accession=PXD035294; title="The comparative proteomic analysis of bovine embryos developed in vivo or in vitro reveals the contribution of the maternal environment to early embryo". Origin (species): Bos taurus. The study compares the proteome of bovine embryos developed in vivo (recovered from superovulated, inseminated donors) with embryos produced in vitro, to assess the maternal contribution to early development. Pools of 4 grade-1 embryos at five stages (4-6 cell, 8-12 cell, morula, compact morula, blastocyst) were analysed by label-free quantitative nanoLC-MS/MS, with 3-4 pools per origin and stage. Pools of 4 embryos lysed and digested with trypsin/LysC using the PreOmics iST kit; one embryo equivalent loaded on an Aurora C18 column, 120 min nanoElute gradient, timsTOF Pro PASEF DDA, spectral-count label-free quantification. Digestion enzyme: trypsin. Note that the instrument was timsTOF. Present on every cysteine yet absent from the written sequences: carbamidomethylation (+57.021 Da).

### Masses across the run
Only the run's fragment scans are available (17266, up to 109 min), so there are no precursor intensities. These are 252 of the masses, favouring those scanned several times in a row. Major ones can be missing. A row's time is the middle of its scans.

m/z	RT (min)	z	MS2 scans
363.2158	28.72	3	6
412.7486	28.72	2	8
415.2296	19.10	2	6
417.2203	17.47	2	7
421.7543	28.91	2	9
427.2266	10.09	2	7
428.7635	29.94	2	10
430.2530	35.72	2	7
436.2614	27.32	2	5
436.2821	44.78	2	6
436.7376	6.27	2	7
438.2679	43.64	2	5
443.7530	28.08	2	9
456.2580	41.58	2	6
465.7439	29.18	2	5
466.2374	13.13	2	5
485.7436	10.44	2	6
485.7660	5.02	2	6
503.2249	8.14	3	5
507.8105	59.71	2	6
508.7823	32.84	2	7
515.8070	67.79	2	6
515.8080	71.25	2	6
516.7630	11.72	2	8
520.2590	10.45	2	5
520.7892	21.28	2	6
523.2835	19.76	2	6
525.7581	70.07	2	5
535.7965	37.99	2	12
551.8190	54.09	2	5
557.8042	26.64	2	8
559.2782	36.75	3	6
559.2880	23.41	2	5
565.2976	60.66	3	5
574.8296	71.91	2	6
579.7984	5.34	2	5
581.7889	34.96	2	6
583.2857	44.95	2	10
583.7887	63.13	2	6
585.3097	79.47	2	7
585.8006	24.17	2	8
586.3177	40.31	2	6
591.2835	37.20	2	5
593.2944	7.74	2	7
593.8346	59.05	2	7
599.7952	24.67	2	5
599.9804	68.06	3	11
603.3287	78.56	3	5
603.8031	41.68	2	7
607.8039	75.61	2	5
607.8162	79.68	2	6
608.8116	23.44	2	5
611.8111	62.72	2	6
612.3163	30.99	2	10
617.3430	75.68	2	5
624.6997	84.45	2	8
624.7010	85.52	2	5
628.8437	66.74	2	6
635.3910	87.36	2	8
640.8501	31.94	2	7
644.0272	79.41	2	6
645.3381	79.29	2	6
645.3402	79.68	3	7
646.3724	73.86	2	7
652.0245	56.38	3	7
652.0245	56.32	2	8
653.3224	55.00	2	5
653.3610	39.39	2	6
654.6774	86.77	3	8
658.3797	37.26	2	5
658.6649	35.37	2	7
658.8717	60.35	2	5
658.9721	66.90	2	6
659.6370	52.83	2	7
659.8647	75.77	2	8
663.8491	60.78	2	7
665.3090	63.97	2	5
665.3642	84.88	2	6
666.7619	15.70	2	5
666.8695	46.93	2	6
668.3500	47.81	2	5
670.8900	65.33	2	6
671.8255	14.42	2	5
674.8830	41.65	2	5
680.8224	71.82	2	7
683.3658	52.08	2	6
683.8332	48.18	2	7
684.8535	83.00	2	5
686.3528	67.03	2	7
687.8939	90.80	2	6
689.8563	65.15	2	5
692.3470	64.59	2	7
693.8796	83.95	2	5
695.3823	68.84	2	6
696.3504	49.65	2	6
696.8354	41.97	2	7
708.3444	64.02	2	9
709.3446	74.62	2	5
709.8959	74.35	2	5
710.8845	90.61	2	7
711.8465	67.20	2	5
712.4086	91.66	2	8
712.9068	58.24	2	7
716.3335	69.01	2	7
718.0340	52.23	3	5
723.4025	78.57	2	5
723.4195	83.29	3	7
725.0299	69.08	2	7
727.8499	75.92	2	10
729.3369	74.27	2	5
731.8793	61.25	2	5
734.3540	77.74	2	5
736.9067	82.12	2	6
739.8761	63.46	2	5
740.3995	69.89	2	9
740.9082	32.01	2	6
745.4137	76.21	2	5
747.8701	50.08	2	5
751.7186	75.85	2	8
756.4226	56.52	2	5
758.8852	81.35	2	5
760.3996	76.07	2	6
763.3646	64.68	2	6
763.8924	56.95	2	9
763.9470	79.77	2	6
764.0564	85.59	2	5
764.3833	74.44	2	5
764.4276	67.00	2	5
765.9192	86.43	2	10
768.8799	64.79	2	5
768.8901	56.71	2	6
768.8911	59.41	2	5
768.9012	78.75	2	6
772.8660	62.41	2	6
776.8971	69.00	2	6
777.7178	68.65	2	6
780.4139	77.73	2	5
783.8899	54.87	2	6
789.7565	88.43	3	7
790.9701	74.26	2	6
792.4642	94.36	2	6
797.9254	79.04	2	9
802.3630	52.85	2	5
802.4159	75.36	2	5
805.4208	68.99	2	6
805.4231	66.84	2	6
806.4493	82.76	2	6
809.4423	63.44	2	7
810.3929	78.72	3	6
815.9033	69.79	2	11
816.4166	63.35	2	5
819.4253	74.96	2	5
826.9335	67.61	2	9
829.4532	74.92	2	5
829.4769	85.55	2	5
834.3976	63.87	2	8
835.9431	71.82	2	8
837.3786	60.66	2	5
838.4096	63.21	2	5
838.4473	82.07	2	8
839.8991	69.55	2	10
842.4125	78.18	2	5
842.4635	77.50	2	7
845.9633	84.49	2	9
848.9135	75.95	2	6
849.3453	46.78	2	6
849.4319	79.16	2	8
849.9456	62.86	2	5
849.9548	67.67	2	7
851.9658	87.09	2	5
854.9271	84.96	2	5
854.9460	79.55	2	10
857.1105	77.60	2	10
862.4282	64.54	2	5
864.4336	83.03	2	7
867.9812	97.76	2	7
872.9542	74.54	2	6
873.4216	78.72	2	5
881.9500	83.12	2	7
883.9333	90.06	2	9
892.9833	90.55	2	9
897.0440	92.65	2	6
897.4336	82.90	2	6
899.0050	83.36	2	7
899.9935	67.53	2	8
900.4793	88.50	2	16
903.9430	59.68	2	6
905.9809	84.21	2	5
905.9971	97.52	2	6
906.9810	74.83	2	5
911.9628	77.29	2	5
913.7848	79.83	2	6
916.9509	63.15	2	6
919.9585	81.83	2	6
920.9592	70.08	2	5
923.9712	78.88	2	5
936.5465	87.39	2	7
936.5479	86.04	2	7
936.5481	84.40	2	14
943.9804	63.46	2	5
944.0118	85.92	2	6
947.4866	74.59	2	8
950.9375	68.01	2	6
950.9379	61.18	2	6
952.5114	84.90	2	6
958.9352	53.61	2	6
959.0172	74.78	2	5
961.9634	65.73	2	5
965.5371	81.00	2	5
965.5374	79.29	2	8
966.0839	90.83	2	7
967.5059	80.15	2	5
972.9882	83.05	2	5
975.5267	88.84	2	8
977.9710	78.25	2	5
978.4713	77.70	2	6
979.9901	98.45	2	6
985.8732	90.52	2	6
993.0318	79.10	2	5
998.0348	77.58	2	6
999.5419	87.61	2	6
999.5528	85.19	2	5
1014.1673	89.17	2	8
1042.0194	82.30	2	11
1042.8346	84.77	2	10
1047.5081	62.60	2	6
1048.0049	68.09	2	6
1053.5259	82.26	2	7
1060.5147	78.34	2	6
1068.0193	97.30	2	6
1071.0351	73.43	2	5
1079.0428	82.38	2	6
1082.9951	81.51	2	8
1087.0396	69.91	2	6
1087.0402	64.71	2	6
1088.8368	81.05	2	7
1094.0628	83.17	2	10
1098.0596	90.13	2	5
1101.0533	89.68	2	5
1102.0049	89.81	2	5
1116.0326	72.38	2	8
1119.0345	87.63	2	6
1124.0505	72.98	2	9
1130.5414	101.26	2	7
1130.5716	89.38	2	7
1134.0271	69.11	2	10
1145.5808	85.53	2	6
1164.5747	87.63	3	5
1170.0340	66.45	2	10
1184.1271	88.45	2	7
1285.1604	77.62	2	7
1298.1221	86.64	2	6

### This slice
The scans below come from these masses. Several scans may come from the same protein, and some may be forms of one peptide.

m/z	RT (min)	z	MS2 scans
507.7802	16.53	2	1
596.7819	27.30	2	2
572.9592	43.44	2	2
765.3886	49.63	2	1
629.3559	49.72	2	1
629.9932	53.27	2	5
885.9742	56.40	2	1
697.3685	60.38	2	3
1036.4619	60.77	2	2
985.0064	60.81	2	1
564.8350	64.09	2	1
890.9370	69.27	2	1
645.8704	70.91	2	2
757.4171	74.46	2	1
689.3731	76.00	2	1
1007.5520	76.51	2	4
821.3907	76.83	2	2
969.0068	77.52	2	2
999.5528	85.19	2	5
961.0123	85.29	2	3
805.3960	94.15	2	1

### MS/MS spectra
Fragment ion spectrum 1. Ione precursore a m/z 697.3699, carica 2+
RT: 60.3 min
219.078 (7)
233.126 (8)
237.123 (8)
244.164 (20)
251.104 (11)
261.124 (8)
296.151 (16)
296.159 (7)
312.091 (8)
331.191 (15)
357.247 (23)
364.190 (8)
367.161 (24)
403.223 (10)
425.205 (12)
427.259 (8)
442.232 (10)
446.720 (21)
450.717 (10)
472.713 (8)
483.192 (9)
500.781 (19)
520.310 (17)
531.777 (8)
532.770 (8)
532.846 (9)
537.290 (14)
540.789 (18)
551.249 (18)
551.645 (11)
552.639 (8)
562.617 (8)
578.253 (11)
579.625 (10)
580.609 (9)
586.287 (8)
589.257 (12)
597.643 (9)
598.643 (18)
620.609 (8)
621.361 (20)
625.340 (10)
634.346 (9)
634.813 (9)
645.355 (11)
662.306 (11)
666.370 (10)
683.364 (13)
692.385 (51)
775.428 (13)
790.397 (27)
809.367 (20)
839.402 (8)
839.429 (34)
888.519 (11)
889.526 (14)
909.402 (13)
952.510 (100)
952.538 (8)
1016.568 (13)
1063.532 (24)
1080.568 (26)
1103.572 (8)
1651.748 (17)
Peaks accounted for: 244.164 = y2; 357.247 = y3; 520.310 = y4; 621.361 = y5; 692.385 = y6; 839.429 = y7; 952.510 = y8; 1080.568 = y9; 540.789 = y9++; 442.232 = b4; 775.428 = y7-CH4SO; 888.519 = y8-CH4SO; 1016.568 = y9-CH4SO; 1063.532 = y9-NH3; 531.777 = y9-H2O++; 296.159 = b3-H2O; 425.205 = b4-NH3; 483.192 = int(M(ox)ATY)
First choice: EALQLM(ox)ATYLPK
Reliability: 99%

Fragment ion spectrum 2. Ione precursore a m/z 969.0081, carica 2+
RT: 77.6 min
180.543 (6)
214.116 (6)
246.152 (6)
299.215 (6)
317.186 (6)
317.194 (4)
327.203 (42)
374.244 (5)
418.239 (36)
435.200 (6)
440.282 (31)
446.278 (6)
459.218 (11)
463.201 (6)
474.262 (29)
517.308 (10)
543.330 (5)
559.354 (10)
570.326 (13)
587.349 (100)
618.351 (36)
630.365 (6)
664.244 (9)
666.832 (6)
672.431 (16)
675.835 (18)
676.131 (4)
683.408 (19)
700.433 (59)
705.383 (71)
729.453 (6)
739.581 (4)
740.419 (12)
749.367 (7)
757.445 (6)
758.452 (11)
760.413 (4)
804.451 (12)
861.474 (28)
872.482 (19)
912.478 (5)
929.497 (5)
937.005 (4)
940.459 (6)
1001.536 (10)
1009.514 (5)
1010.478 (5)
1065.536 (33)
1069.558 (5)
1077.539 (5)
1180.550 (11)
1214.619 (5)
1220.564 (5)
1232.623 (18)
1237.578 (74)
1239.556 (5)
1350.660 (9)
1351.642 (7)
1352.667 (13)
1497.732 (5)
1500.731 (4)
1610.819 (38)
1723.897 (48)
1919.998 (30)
Peaks accounted for: 246.152 = y2; 317.194 = y3; 418.239 = y4; 517.308 = y5; 618.351 = y6; 705.383 = y7; 804.451 = y8; 861.474 = y9; 1065.536 = y11; 1180.550 = y12; 1237.578 = y13; 1350.660 = y14; 675.835 = y14++; 1497.732 = y15; 749.367 = y15++; 1610.819 = y16; 1723.897 = y17; 214.116 = b2; 327.203 = b3; 440.282 = b4; 587.349 = b5; 700.433 = b6; 757.445 = b7; 872.482 = b8; 929.497 = b9; 1232.623 = b12; 1001.536 = y11-CH4SO; 1220.564 = y13-NH3; 666.832 = y14-H2O++; 570.326 = b5-NH3; 683.408 = b6-NH3; 740.419 = b7-NH3; 912.478 = b9-NH3; 1069.558 = b11-CH4SO; 1214.619 = b12-H2O; 559.354 = a5; 937.005 = precursor-CH4SO++; 374.244 = int(ILF)
First choice: NVILFLGDGM(ox)GVSTVTAAR
Reliability: 99%

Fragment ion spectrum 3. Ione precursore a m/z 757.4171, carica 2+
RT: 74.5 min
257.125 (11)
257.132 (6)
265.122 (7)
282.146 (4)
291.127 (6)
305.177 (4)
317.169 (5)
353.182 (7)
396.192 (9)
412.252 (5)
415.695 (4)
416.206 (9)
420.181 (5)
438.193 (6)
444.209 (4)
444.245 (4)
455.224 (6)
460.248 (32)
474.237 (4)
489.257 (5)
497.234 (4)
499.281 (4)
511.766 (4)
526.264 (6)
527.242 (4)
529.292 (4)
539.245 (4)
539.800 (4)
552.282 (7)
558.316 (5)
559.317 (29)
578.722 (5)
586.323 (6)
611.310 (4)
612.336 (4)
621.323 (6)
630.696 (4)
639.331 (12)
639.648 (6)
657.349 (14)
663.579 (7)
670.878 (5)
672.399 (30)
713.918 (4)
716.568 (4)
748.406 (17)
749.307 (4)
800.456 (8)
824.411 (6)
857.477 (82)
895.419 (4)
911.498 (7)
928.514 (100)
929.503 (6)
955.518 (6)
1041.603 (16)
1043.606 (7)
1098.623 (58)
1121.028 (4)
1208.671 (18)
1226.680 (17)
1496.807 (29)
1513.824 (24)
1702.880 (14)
Peaks accounted for: 460.248 = y4; 559.317 = y5; 672.399 = y6; 800.456 = y7; 857.477 = y8; 928.514 = y9; 1041.603 = y10; 1098.623 = y11; 1226.680 = y12; 416.206 = b4; 586.323 = b6; 657.349 = b7; 955.518 = b10; 911.498 = y9-NH3; 1208.671 = y12-H2O; 455.224 = b5-H2O; 824.411 = b9-H2O; 748.406 = precursor-H2O++; 1513.824 = precursor; 257.125 = int(AGQ); 412.252 = int(LQGL)
First choice: SSLQGLAGQIVGEVR
Reliability: 99%

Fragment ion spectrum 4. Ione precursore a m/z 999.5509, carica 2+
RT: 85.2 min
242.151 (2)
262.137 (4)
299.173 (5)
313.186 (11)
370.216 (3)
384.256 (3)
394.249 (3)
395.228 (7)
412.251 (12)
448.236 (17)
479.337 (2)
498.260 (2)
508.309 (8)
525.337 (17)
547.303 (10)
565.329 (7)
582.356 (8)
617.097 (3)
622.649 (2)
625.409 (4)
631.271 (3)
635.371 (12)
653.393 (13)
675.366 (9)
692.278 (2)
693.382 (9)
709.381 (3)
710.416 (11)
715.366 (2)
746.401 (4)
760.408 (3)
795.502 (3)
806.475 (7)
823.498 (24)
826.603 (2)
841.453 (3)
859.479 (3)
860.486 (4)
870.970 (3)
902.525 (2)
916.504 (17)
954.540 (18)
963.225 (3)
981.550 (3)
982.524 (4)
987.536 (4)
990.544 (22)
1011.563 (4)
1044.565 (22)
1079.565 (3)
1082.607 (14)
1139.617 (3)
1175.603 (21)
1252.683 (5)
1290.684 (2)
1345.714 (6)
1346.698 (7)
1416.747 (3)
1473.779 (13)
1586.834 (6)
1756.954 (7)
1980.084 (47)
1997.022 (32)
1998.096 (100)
Peaks accounted for: 262.137 = y2; 448.236 = y4; 547.303 = y5; 675.366 = y6; 746.401 = y7; 859.479 = y8; 916.504 = y9; 987.536 = y10; 1044.565 = y11; 1175.603 = y12; 1345.714 = y14; 1416.747 = y15; 1473.779 = y16; 1586.834 = y17; 1756.954 = y19; 242.151 = b2; 313.186 = b3; 412.251 = b4; 525.337 = b5; 582.356 = b6; 653.393 = b7; 710.416 = b8; 823.498 = b9; 954.540 = b10; 1011.563 = b11; 1082.607 = b12; 1139.617 = b13; 1252.683 = b14; 394.249 = b4-H2O; 395.228 = b4-NH3; 508.309 = b5-NH3; 565.329 = b6-NH3; 693.382 = b8-NH3; 806.475 = b9-NH3; 384.256 = a4; 795.502 = a9; 990.544 = precursor-H2O++; 1998.096 = precursor
First choice: QLAVLGAGLMGAGIAQVSVDK
Reliability: 99%

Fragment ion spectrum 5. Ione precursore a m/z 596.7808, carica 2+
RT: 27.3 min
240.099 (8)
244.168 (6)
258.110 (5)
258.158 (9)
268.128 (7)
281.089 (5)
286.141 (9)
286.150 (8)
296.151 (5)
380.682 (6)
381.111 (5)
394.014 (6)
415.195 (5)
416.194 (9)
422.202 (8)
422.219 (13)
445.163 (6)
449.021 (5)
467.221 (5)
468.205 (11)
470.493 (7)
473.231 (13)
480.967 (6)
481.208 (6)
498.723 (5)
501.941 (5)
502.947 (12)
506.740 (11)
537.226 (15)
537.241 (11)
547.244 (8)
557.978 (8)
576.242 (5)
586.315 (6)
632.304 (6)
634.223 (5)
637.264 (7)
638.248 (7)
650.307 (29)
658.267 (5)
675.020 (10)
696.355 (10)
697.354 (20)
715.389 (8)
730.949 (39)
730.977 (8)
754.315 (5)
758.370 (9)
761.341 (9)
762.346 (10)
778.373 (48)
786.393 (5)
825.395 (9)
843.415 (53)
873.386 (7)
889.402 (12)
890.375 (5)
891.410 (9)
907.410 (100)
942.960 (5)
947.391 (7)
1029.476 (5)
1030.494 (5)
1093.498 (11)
Peaks accounted for: 422.202 = y3; 537.241 = y4; 650.307 = y5; 778.373 = y6; 907.410 = y7; 1093.498 = y8; 547.244 = y8++; 286.150 = b2; 415.195 = b3; 473.231 = y4-CH4SO; 586.315 = y5-CH4SO; 632.304 = y5-H2O; 761.341 = y6-NH3; 380.682 = y6-H2O++; 843.415 = y7-CH4SO; 889.402 = y7-H2O; 890.375 = y7-NH3; 258.158 = a2
First choice: VWEQIDQM(ox)K
Reliability: 99%

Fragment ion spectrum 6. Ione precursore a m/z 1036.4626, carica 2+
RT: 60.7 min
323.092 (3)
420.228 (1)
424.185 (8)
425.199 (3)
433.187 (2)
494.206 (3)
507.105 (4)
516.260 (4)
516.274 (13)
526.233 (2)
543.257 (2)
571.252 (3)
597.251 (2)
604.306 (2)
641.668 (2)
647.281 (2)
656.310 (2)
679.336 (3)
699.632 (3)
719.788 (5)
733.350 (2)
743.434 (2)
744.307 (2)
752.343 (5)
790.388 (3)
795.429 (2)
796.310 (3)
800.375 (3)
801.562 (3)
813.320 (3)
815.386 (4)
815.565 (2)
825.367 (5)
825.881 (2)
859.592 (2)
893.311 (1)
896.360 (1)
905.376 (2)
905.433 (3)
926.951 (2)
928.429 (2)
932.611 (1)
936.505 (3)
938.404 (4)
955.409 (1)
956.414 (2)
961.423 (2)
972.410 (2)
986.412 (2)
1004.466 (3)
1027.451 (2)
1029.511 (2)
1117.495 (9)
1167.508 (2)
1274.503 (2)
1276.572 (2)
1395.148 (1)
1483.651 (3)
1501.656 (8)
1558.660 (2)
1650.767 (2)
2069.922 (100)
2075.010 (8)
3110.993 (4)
Peaks accounted for: 516.274 = y5; 679.336 = y6; 905.433 = y8; 1117.495 = y10; 1501.656 = y14; 424.185 = b3; 571.252 = b4; 955.409 = b8; 1167.508 = b10; 1483.651 = y14-H2O; 604.306 = b5-CH4SO; 733.350 = b6-CH4SO; 543.257 = a4; 1004.466 = precursor-CH4SO++; 1027.451 = precursor-H2O++
First choice: IYM(ox)FPEGTPDPEYPGNTK
Reliability: 90%

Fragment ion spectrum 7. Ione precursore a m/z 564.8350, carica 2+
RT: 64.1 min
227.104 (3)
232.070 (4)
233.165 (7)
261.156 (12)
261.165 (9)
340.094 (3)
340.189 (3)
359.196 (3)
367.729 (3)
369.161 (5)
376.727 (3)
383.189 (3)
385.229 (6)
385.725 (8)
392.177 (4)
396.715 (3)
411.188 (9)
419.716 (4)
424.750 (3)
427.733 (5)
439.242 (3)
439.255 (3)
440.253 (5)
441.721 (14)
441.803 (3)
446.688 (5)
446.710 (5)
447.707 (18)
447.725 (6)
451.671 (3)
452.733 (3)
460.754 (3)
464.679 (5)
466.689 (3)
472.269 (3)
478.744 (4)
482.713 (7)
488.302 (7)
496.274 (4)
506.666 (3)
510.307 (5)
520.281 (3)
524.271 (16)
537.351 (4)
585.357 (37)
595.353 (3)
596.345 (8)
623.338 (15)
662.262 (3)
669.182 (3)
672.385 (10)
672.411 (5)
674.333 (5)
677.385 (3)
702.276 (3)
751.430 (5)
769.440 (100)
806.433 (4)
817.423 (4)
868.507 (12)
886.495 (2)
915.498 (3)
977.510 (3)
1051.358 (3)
Peaks accounted for: 488.302 = y4; 585.357 = y5; 672.385 = y6; 769.440 = y7; 385.229 = y7++; 868.507 = y8; 261.156 = b2; 751.430 = y7-H2O; 233.165 = a2; 439.255 = int(PEIV); 524.271 = int(PSPEI); 623.338 = int(PSPEIV)
First choice: LFVPSPEIVK
Reliability: 99%

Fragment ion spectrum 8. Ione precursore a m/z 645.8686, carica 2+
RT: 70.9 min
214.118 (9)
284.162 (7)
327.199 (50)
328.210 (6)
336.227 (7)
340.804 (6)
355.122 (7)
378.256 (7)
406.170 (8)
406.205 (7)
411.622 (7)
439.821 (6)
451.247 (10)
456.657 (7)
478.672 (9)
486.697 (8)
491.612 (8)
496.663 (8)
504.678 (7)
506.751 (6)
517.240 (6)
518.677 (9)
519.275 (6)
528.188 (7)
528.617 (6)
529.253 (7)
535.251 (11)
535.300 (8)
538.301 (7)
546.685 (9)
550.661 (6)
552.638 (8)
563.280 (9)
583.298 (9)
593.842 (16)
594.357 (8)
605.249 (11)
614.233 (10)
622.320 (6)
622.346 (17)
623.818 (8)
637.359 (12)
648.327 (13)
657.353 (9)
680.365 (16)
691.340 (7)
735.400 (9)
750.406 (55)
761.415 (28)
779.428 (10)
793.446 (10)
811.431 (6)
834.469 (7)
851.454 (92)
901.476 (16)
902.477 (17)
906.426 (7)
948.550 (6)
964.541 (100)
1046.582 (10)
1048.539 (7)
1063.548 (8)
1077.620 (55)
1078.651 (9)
Peaks accounted for: 622.346 = y6; 750.406 = y8; 851.454 = y9; 964.541 = y10; 1077.620 = y11; 214.118 = b2; 327.199 = b3; 637.359 = precursor-NH3++
First choice: NVLLTGATGFLGK
Reliability: 90%
Likely interfering peptide: ELFPIQMEGVK/2 at m/z 645.84, with 563.280 = y5; 691.340 = y6; 901.476 = y8; 1048.539 = y9

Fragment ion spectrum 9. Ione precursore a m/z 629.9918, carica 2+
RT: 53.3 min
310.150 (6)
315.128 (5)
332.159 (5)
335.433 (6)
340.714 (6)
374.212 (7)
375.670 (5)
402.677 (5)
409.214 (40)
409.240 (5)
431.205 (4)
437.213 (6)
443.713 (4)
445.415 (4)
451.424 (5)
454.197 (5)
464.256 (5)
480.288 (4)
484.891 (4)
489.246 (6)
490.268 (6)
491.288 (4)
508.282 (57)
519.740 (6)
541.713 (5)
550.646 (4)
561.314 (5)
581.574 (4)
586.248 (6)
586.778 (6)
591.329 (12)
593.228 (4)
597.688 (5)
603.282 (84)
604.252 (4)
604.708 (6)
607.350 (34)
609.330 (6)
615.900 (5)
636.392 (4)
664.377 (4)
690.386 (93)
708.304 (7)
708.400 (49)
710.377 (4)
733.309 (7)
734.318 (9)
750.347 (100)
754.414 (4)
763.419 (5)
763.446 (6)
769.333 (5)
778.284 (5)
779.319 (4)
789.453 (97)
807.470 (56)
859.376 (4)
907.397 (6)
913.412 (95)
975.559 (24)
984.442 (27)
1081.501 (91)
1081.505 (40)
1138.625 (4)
Peaks accounted for: none made
First choice: none found

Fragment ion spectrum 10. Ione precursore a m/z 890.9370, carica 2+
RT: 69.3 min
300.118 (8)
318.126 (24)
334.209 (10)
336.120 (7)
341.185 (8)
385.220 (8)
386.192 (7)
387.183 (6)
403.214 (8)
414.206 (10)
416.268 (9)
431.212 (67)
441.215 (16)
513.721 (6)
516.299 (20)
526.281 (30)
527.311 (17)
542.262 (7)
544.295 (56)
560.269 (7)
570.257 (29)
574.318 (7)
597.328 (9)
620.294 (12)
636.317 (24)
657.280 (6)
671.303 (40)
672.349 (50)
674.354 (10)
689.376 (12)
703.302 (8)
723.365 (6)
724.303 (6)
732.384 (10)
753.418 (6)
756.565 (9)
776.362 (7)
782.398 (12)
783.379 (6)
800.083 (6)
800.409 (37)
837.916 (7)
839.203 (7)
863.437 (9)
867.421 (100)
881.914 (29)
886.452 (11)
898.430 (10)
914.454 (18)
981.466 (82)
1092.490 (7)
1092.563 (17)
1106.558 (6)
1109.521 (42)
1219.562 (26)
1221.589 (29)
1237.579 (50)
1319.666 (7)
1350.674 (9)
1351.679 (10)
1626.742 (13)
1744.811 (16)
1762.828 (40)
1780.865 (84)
Peaks accounted for: 441.215 = y3; 570.257 = y4; 671.303 = y5; 867.421 = y7; 981.466 = y8; 1109.521 = y9; 1237.579 = y10; 1350.674 = y11; 732.384 = y12++; 318.126 = b3; 431.212 = b4; 544.295 = b5; 672.349 = b6; 800.409 = b7; 914.454 = b8; 1092.490 = y9-NH3; 1219.562 = y10-H2O; 723.365 = y12-H2O++; 300.118 = b3-H2O; 526.281 = b5-H2O; 782.398 = b7-H2O; 783.379 = b7-NH3; 1092.563 = b10-H2O; 403.214 = a4; 516.299 = a5; 1780.865 = precursor; 1351.679 = y11 isotope
First choice: STELLQQNPVTEYMK
Reliability: 99%

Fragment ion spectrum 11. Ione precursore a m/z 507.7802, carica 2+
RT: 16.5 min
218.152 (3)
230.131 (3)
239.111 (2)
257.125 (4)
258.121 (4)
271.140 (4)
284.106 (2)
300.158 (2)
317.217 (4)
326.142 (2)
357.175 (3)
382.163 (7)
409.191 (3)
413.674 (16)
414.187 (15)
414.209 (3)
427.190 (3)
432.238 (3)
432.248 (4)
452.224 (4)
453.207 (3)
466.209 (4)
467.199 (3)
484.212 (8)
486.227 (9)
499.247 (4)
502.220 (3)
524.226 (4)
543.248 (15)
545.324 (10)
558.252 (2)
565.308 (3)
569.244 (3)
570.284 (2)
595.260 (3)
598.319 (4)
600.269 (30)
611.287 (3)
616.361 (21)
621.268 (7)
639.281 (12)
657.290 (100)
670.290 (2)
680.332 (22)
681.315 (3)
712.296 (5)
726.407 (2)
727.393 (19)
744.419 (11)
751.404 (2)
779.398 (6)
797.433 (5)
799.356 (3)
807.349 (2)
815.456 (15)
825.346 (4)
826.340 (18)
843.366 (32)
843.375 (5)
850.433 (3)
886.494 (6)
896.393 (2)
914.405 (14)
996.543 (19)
Peaks accounted for: 218.152 = y2; 317.217 = y3; 432.248 = y4; 545.324 = y5; 616.361 = y6; 744.419 = y7; 815.456 = y8; 886.494 = y9; 271.140 = b3; 726.407 = y7-H2O; 727.393 = y7-NH3; 797.433 = y8-H2O; 382.163 = b4-NH3; 452.224 = b5-H2O; 453.207 = b5-NH3; 565.308 = b6-H2O; 680.332 = b7-H2O; 681.315 = b7-NH3; 779.398 = b8-H2O; 850.433 = b9-H2O
First choice: QAAQALDVAK
Reliability: 99%

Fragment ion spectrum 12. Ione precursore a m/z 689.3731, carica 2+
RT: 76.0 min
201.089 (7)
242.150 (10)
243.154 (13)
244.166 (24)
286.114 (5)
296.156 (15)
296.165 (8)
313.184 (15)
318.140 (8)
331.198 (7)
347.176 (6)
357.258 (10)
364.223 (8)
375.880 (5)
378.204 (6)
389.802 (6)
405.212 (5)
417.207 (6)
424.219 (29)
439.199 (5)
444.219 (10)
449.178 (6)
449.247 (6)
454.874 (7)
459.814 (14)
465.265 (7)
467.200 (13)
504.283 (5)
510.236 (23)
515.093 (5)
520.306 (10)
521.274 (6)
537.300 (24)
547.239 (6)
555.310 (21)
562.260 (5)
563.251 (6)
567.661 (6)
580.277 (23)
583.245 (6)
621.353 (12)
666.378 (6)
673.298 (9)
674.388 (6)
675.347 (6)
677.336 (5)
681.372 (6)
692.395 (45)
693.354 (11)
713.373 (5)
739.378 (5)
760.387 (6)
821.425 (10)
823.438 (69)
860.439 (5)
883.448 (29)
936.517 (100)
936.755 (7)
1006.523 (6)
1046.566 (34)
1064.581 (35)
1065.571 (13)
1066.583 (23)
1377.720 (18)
Compared with scan 1, the neutral mass is about 15.99 Da lighter. Recurring here: scan 1's y2, y4, y5 and y6. Shifted by that mass: scan 1's y7 to 823.438, y8 to 936.517, y9 to 1064.581.
Peaks accounted for: 244.166 = y2; 520.306 = y4; 621.353 = y5; 692.395 = y6; 823.438 = y7; 936.517 = y8; 1064.581 = y9; 201.089 = b2; 555.310 = b5; 674.388 = y6-H2O; 1046.566 = y9-H2O; 296.156 = b3-H2O; 424.219 = b4-H2O; 537.300 = b5-H2O; 739.378 = b7-H2O; 242.150 = int(LQ); 313.184 = int(ALQ); 378.204 = int(TYL)
First choice: EALQLMATYLPK
Reliability: 99%

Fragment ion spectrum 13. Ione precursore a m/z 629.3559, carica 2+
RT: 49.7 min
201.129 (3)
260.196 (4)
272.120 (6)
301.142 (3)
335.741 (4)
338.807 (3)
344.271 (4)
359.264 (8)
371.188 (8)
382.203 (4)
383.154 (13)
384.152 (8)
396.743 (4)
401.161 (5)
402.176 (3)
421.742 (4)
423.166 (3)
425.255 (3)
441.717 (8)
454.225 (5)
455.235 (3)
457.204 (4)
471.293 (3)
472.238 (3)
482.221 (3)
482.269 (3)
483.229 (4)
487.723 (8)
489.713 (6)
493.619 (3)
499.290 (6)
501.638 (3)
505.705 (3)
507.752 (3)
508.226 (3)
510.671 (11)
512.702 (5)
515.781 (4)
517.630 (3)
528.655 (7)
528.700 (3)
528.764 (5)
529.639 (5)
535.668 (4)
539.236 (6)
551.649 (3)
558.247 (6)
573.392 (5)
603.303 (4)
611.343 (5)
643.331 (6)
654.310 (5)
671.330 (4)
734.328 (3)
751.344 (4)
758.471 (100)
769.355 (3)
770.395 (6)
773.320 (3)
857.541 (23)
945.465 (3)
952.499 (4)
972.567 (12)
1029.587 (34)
Peaks accounted for: 260.196 = y2; 359.264 = y3; 573.392 = y5; 758.471 = y7; 857.541 = y8; 972.567 = y9; 1029.587 = y10; 401.161 = b4; 383.154 = b4-H2O; 482.221 = b5-H2O; 539.236 = b6-H2O; 371.188 = int(VGDV)
First choice: EVGDVGQTLVIK
Reliability: 99%

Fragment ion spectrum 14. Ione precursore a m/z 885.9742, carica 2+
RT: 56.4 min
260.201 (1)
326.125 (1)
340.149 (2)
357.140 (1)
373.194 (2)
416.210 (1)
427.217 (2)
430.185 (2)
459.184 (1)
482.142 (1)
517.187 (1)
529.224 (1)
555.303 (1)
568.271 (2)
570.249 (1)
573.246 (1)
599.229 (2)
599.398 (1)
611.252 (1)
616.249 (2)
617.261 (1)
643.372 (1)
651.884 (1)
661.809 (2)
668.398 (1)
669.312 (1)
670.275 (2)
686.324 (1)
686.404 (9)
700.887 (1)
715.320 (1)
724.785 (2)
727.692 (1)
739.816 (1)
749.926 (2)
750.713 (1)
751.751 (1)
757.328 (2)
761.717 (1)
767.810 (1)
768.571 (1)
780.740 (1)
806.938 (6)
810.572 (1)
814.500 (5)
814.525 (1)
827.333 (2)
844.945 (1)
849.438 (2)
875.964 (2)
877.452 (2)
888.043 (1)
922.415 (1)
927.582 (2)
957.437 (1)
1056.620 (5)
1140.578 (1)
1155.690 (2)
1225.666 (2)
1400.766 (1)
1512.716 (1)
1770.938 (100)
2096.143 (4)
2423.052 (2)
Peaks accounted for: 686.404 = y6; 814.500 = y7; 927.582 = y8; 1056.620 = y9; 1155.690 = y10; 749.926 = y13++; 806.938 = y14++; 616.249 = b6; 715.320 = b7; 957.437 = b9; 668.398 = y6-H2O; 599.229 = b6-NH3; 827.333 = b8-NH3; 877.452 = precursor-NH3++; 1770.938 = precursor; 427.217 = int(PDTL)
First choice: SANVDEVELKPDTLIK
Reliability: 99%

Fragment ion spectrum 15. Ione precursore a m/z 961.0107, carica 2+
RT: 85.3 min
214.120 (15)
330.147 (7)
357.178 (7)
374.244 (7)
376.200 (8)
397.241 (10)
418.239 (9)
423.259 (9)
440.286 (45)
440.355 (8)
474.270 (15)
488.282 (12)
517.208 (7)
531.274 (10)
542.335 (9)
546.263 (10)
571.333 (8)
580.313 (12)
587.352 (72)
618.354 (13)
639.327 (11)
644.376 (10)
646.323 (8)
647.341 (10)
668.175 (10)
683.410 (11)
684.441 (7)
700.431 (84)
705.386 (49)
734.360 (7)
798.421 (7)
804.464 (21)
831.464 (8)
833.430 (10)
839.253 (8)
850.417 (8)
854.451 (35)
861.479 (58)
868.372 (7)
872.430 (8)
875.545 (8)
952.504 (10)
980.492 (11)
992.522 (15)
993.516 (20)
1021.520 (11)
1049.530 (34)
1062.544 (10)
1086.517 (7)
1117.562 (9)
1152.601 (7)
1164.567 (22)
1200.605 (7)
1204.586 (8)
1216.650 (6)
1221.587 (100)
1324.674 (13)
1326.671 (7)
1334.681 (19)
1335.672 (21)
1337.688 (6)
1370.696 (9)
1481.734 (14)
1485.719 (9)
Compared with scan 2, the neutral mass is about 15.99 Da lighter. The peaks in common include scan 2's b4, b5, b6, y4, y6, y7, y8 and y9. Moved by the same mass: that scan's b12 to 1216.650, y11 to 1049.530, y12 to 1164.567, y13 to 1221.587, y14 to 1334.681.
Peaks accounted for: 418.239 = y4; 618.354 = y6; 705.386 = y7; 804.464 = y8; 861.479 = y9; 992.522 = y10; 1049.530 = y11; 1164.567 = y12; 1221.587 = y13; 1334.681 = y14; 1481.734 = y15; 854.451 = y17++; 214.120 = b2; 440.286 = b4; 587.352 = b5; 700.431 = b6; 1117.562 = b11; 1216.650 = b12; 1204.586 = y13-NH3; 423.259 = b4-NH3; 683.410 = b6-NH3; 952.504 = precursor-NH3++; 374.244 = int(ILF)
First choice: NVILFLGDGMGVSTVTAAR
Reliability: 99%

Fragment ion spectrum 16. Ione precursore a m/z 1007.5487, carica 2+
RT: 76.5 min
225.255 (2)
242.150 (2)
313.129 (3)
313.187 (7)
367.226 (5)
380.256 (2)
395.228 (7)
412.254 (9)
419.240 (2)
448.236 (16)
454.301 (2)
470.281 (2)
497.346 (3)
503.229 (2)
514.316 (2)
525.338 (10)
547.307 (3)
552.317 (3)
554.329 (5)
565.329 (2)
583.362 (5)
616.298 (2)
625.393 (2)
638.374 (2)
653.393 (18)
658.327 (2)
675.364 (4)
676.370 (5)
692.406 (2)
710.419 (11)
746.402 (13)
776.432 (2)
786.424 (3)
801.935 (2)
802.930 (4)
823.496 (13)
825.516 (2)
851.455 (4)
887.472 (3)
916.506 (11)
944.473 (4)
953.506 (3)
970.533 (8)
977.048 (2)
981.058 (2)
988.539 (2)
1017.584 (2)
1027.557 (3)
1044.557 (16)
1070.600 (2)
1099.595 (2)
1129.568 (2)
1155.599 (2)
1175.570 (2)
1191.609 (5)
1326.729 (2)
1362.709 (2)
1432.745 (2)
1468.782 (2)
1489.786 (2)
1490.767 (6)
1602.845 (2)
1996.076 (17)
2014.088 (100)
Relative to scan 4, this peptide measures about 16.00 Da heavier. Recurring here: scan 4's b8, b9, y4, y5, y6, y7, y9 and y11. Moved by the same mass: scan 4's b10 to 970.533, b11 to 1027.557, b13 to 1155.599, y12 to 1191.609, y15 to 1432.745.
Peaks accounted for: 448.236 = y4; 547.307 = y5; 675.364 = y6; 746.402 = y7; 916.506 = y9; 1044.557 = y11; 1191.609 = y12; 1432.745 = y15; 1489.786 = y16; 1602.845 = y17; 801.935 = y17++; 851.455 = y18++; 242.150 = b2; 313.187 = b3; 412.254 = b4; 525.338 = b5; 653.393 = b7; 710.419 = b8; 823.496 = b9; 970.533 = b10; 1027.557 = b11; 1155.599 = b13; 395.228 = b4-NH3; 565.329 = b6-NH3; 692.406 = b8-H2O; 953.506 = b10-NH3; 497.346 = a5; 2014.088 = precursor
First choice: QLAVLGAGLM(ox)GAGIAQVSVDK
Reliability: 99%

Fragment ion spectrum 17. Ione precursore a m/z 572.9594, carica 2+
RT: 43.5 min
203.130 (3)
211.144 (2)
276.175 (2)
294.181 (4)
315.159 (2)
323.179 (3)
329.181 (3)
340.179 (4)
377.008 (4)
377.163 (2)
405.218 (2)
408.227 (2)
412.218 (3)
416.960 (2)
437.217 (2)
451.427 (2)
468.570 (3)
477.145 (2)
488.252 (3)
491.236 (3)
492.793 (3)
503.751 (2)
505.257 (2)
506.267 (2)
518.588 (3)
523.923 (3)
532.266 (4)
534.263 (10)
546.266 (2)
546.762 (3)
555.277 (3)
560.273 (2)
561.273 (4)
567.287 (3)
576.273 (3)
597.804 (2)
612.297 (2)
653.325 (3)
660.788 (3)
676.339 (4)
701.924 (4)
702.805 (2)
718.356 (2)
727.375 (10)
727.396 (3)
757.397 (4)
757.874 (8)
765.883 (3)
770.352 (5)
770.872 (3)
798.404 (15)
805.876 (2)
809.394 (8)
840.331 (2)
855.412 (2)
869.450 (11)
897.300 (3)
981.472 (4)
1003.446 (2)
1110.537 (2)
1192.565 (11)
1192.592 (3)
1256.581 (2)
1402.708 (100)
Peaks accounted for: none made
First choice: no peptide assigned

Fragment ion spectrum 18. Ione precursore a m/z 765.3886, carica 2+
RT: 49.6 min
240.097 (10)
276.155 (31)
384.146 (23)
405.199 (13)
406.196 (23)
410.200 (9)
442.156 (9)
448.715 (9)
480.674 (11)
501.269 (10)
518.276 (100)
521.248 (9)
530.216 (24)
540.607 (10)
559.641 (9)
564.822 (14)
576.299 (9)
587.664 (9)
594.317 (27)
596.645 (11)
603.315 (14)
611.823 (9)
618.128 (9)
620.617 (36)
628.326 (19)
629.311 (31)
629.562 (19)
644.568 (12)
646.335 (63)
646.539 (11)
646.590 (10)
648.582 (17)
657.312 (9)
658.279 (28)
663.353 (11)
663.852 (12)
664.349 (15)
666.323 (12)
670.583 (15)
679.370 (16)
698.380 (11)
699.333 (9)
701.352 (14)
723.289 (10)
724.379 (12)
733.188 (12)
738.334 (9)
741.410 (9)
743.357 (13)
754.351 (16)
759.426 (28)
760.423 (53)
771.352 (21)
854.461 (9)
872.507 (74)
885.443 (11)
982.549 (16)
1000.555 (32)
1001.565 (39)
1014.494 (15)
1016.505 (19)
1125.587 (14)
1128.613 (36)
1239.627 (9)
Peaks accounted for: 276.155 = y2; 405.199 = y3; 518.276 = y4; 646.335 = y5; 759.426 = y6; 872.507 = y7; 1000.555 = y8; 1128.613 = y9; 564.822 = y9++; 530.216 = b5; 658.279 = b6; 771.352 = b7; 1125.587 = b10; 628.326 = y5-H2O; 629.311 = y5-NH3; 741.410 = y6-H2O; 982.549 = y8-H2O; 663.353 = y11-H2O++; 663.852 = y11-NH3++; 384.146 = b4-H2O; 754.351 = b7-NH3; 664.349 = y11-NH3++ isotope; 1001.565 = y8 isotope
First choice: DASQQQLLQLEEK
Reliability: 99%

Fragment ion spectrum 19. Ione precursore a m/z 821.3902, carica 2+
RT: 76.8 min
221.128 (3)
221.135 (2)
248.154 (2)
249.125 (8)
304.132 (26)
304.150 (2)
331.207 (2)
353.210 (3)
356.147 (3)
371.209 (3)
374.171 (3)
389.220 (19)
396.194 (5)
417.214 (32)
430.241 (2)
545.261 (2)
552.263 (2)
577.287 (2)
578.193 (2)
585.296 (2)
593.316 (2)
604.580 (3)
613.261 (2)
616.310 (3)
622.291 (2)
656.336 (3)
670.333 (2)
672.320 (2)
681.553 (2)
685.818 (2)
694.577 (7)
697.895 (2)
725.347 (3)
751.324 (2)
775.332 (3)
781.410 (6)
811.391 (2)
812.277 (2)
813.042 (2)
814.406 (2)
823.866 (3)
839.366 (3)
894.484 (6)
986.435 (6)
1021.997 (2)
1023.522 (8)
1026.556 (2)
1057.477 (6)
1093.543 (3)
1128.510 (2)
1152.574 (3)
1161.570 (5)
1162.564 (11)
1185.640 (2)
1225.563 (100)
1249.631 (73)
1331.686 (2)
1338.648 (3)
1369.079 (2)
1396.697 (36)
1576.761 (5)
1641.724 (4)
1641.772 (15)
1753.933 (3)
Peaks accounted for: 839.366 = y7; 986.435 = y8; 1057.477 = y9; 1128.510 = y10; 1225.563 = y11; 1338.648 = y12; 304.132 = b3; 417.214 = b4; 585.296 = b6; 656.336 = b7; 1161.570 = y11-CH4SO; 389.220 = a4; 1641.772 = precursor
First choice: M(ox)VGIPAAFDM(ox)MLTGR
Reliability: 45%
Close rivals: M(ox)VGIPAAFDMM(ox)LTGR - 45%

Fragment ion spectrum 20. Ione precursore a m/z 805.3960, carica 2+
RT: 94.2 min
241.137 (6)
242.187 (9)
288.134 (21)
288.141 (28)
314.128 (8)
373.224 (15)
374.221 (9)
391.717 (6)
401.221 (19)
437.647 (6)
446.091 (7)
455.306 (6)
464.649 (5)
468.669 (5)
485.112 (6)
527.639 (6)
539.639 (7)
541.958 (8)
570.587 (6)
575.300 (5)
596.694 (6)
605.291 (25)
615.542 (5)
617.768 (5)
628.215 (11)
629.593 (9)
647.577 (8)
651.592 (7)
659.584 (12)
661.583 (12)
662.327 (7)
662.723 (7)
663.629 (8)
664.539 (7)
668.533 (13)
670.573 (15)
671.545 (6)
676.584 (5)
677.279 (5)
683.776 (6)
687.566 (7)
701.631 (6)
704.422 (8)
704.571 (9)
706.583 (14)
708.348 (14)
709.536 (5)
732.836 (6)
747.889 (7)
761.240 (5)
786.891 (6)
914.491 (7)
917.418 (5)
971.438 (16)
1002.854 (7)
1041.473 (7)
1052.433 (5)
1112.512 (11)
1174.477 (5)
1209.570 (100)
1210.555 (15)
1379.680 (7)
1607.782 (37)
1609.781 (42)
Peaks accounted for: 708.348 = y6; 1041.473 = y9; 1112.512 = y10; 1209.570 = y11; 605.291 = y11++; 1379.680 = y13; 288.141 = b3; 401.221 = b4; 373.224 = a4; 1609.781 = precursor
First choice: MVGIPAAFDMMLTGR
Reliability: 90%

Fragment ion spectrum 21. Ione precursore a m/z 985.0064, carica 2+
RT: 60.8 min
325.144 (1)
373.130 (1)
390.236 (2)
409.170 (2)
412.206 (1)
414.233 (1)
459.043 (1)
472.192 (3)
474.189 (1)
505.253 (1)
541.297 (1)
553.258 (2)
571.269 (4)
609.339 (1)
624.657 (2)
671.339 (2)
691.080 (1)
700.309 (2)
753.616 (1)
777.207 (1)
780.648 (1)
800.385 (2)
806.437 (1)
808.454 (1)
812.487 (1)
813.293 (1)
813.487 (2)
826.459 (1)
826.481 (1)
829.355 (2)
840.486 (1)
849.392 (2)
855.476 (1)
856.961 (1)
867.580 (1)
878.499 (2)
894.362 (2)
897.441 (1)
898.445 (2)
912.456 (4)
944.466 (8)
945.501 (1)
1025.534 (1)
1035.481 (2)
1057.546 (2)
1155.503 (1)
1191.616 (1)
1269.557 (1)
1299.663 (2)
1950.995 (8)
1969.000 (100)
Peaks accounted for: 390.236 = y3; 505.253 = y4; 944.466 = y9; 1057.546 = y10; 1299.663 = y12; 806.437 = y15++; 472.192 = b4; 571.269 = b5; 912.456 = b8; 1025.534 = b9; 671.339 = y6-H2O; 553.258 = b5-H2O; 1191.616 = b11-H2O; 1969.000 = precursor
First choice: EEVNVVEILPSASPDDKK
Reliability: 90%

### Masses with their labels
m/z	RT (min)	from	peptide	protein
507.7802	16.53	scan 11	QAAQALDVAK	alkaline phosphatase (E1BJE3)
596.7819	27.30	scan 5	VWEQIDQM(ox)K	DYNC1H1
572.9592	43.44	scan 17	no label	-
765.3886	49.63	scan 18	DASQQQLLQLEEK	FKBP15
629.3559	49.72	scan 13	EVGDVGQTLVIK	SLK
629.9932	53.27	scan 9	no label	-
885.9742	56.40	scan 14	SANVDEVELKPDTLIK	Cullin-1 (A0AAA9TP30)
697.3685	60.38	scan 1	EALQLM(ox)ATYLPK	PSMD1
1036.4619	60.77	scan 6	IYM(ox)FPEGTPDPEYPGNTK	alkaline phosphatase (E1BJE3)
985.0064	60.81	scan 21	EEVNVVEILPSASPDDKK	NPM2
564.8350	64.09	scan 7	LFVPSPEIVK	PNPT1
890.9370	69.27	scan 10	STELLQQNPVTEYMK	Cullin-1 (A0AAA9TP30)
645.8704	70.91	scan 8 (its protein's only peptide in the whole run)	NVLLTGATGFLGK	FAR1 (rests on one peptide)
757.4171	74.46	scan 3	SSLQGLAGQIVGEVR	RMDN3
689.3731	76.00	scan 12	EALQLMATYLPK	PSMD1
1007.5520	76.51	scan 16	QLAVLGAGLM(ox)GAGIAQVSVDK	HADHA
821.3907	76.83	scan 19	M(ox)VGIPAAFDM(ox)MLTGR (site uncertain)	HADHA
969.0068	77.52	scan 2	NVILFLGDGM(ox)GVSTVTAAR	alkaline phosphatase (E1BJE3)
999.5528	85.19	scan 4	QLAVLGAGLMGAGIAQVSVDK	HADHA
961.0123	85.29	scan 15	NVILFLGDGMGVSTVTAAR	alkaline phosphatase (E1BJE3)
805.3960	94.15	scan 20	MVGIPAAFDMMLTGR	HADHA

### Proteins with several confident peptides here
- Scans 2, 6, 11 and 15: 3 peptides of alkaline phosphatase (LOC516378, E1BJE3). These scans cover residues 34-43, 54-72 and 224-241 of its 530 residues.
- Scans 4, 16, 19 and 20: 2 peptides of enoyl-CoA hydratase (HADHA, A0A3Q1NDR1). These scans cover residues 199-213 and 370-390 of its 770 residues.
- Scans 10 and 14: 2 peptides of Cullin-1 (LOC112446327, A0AAA9TP30). These scans cover residues 239-253 and 646-661 of its 767 residues.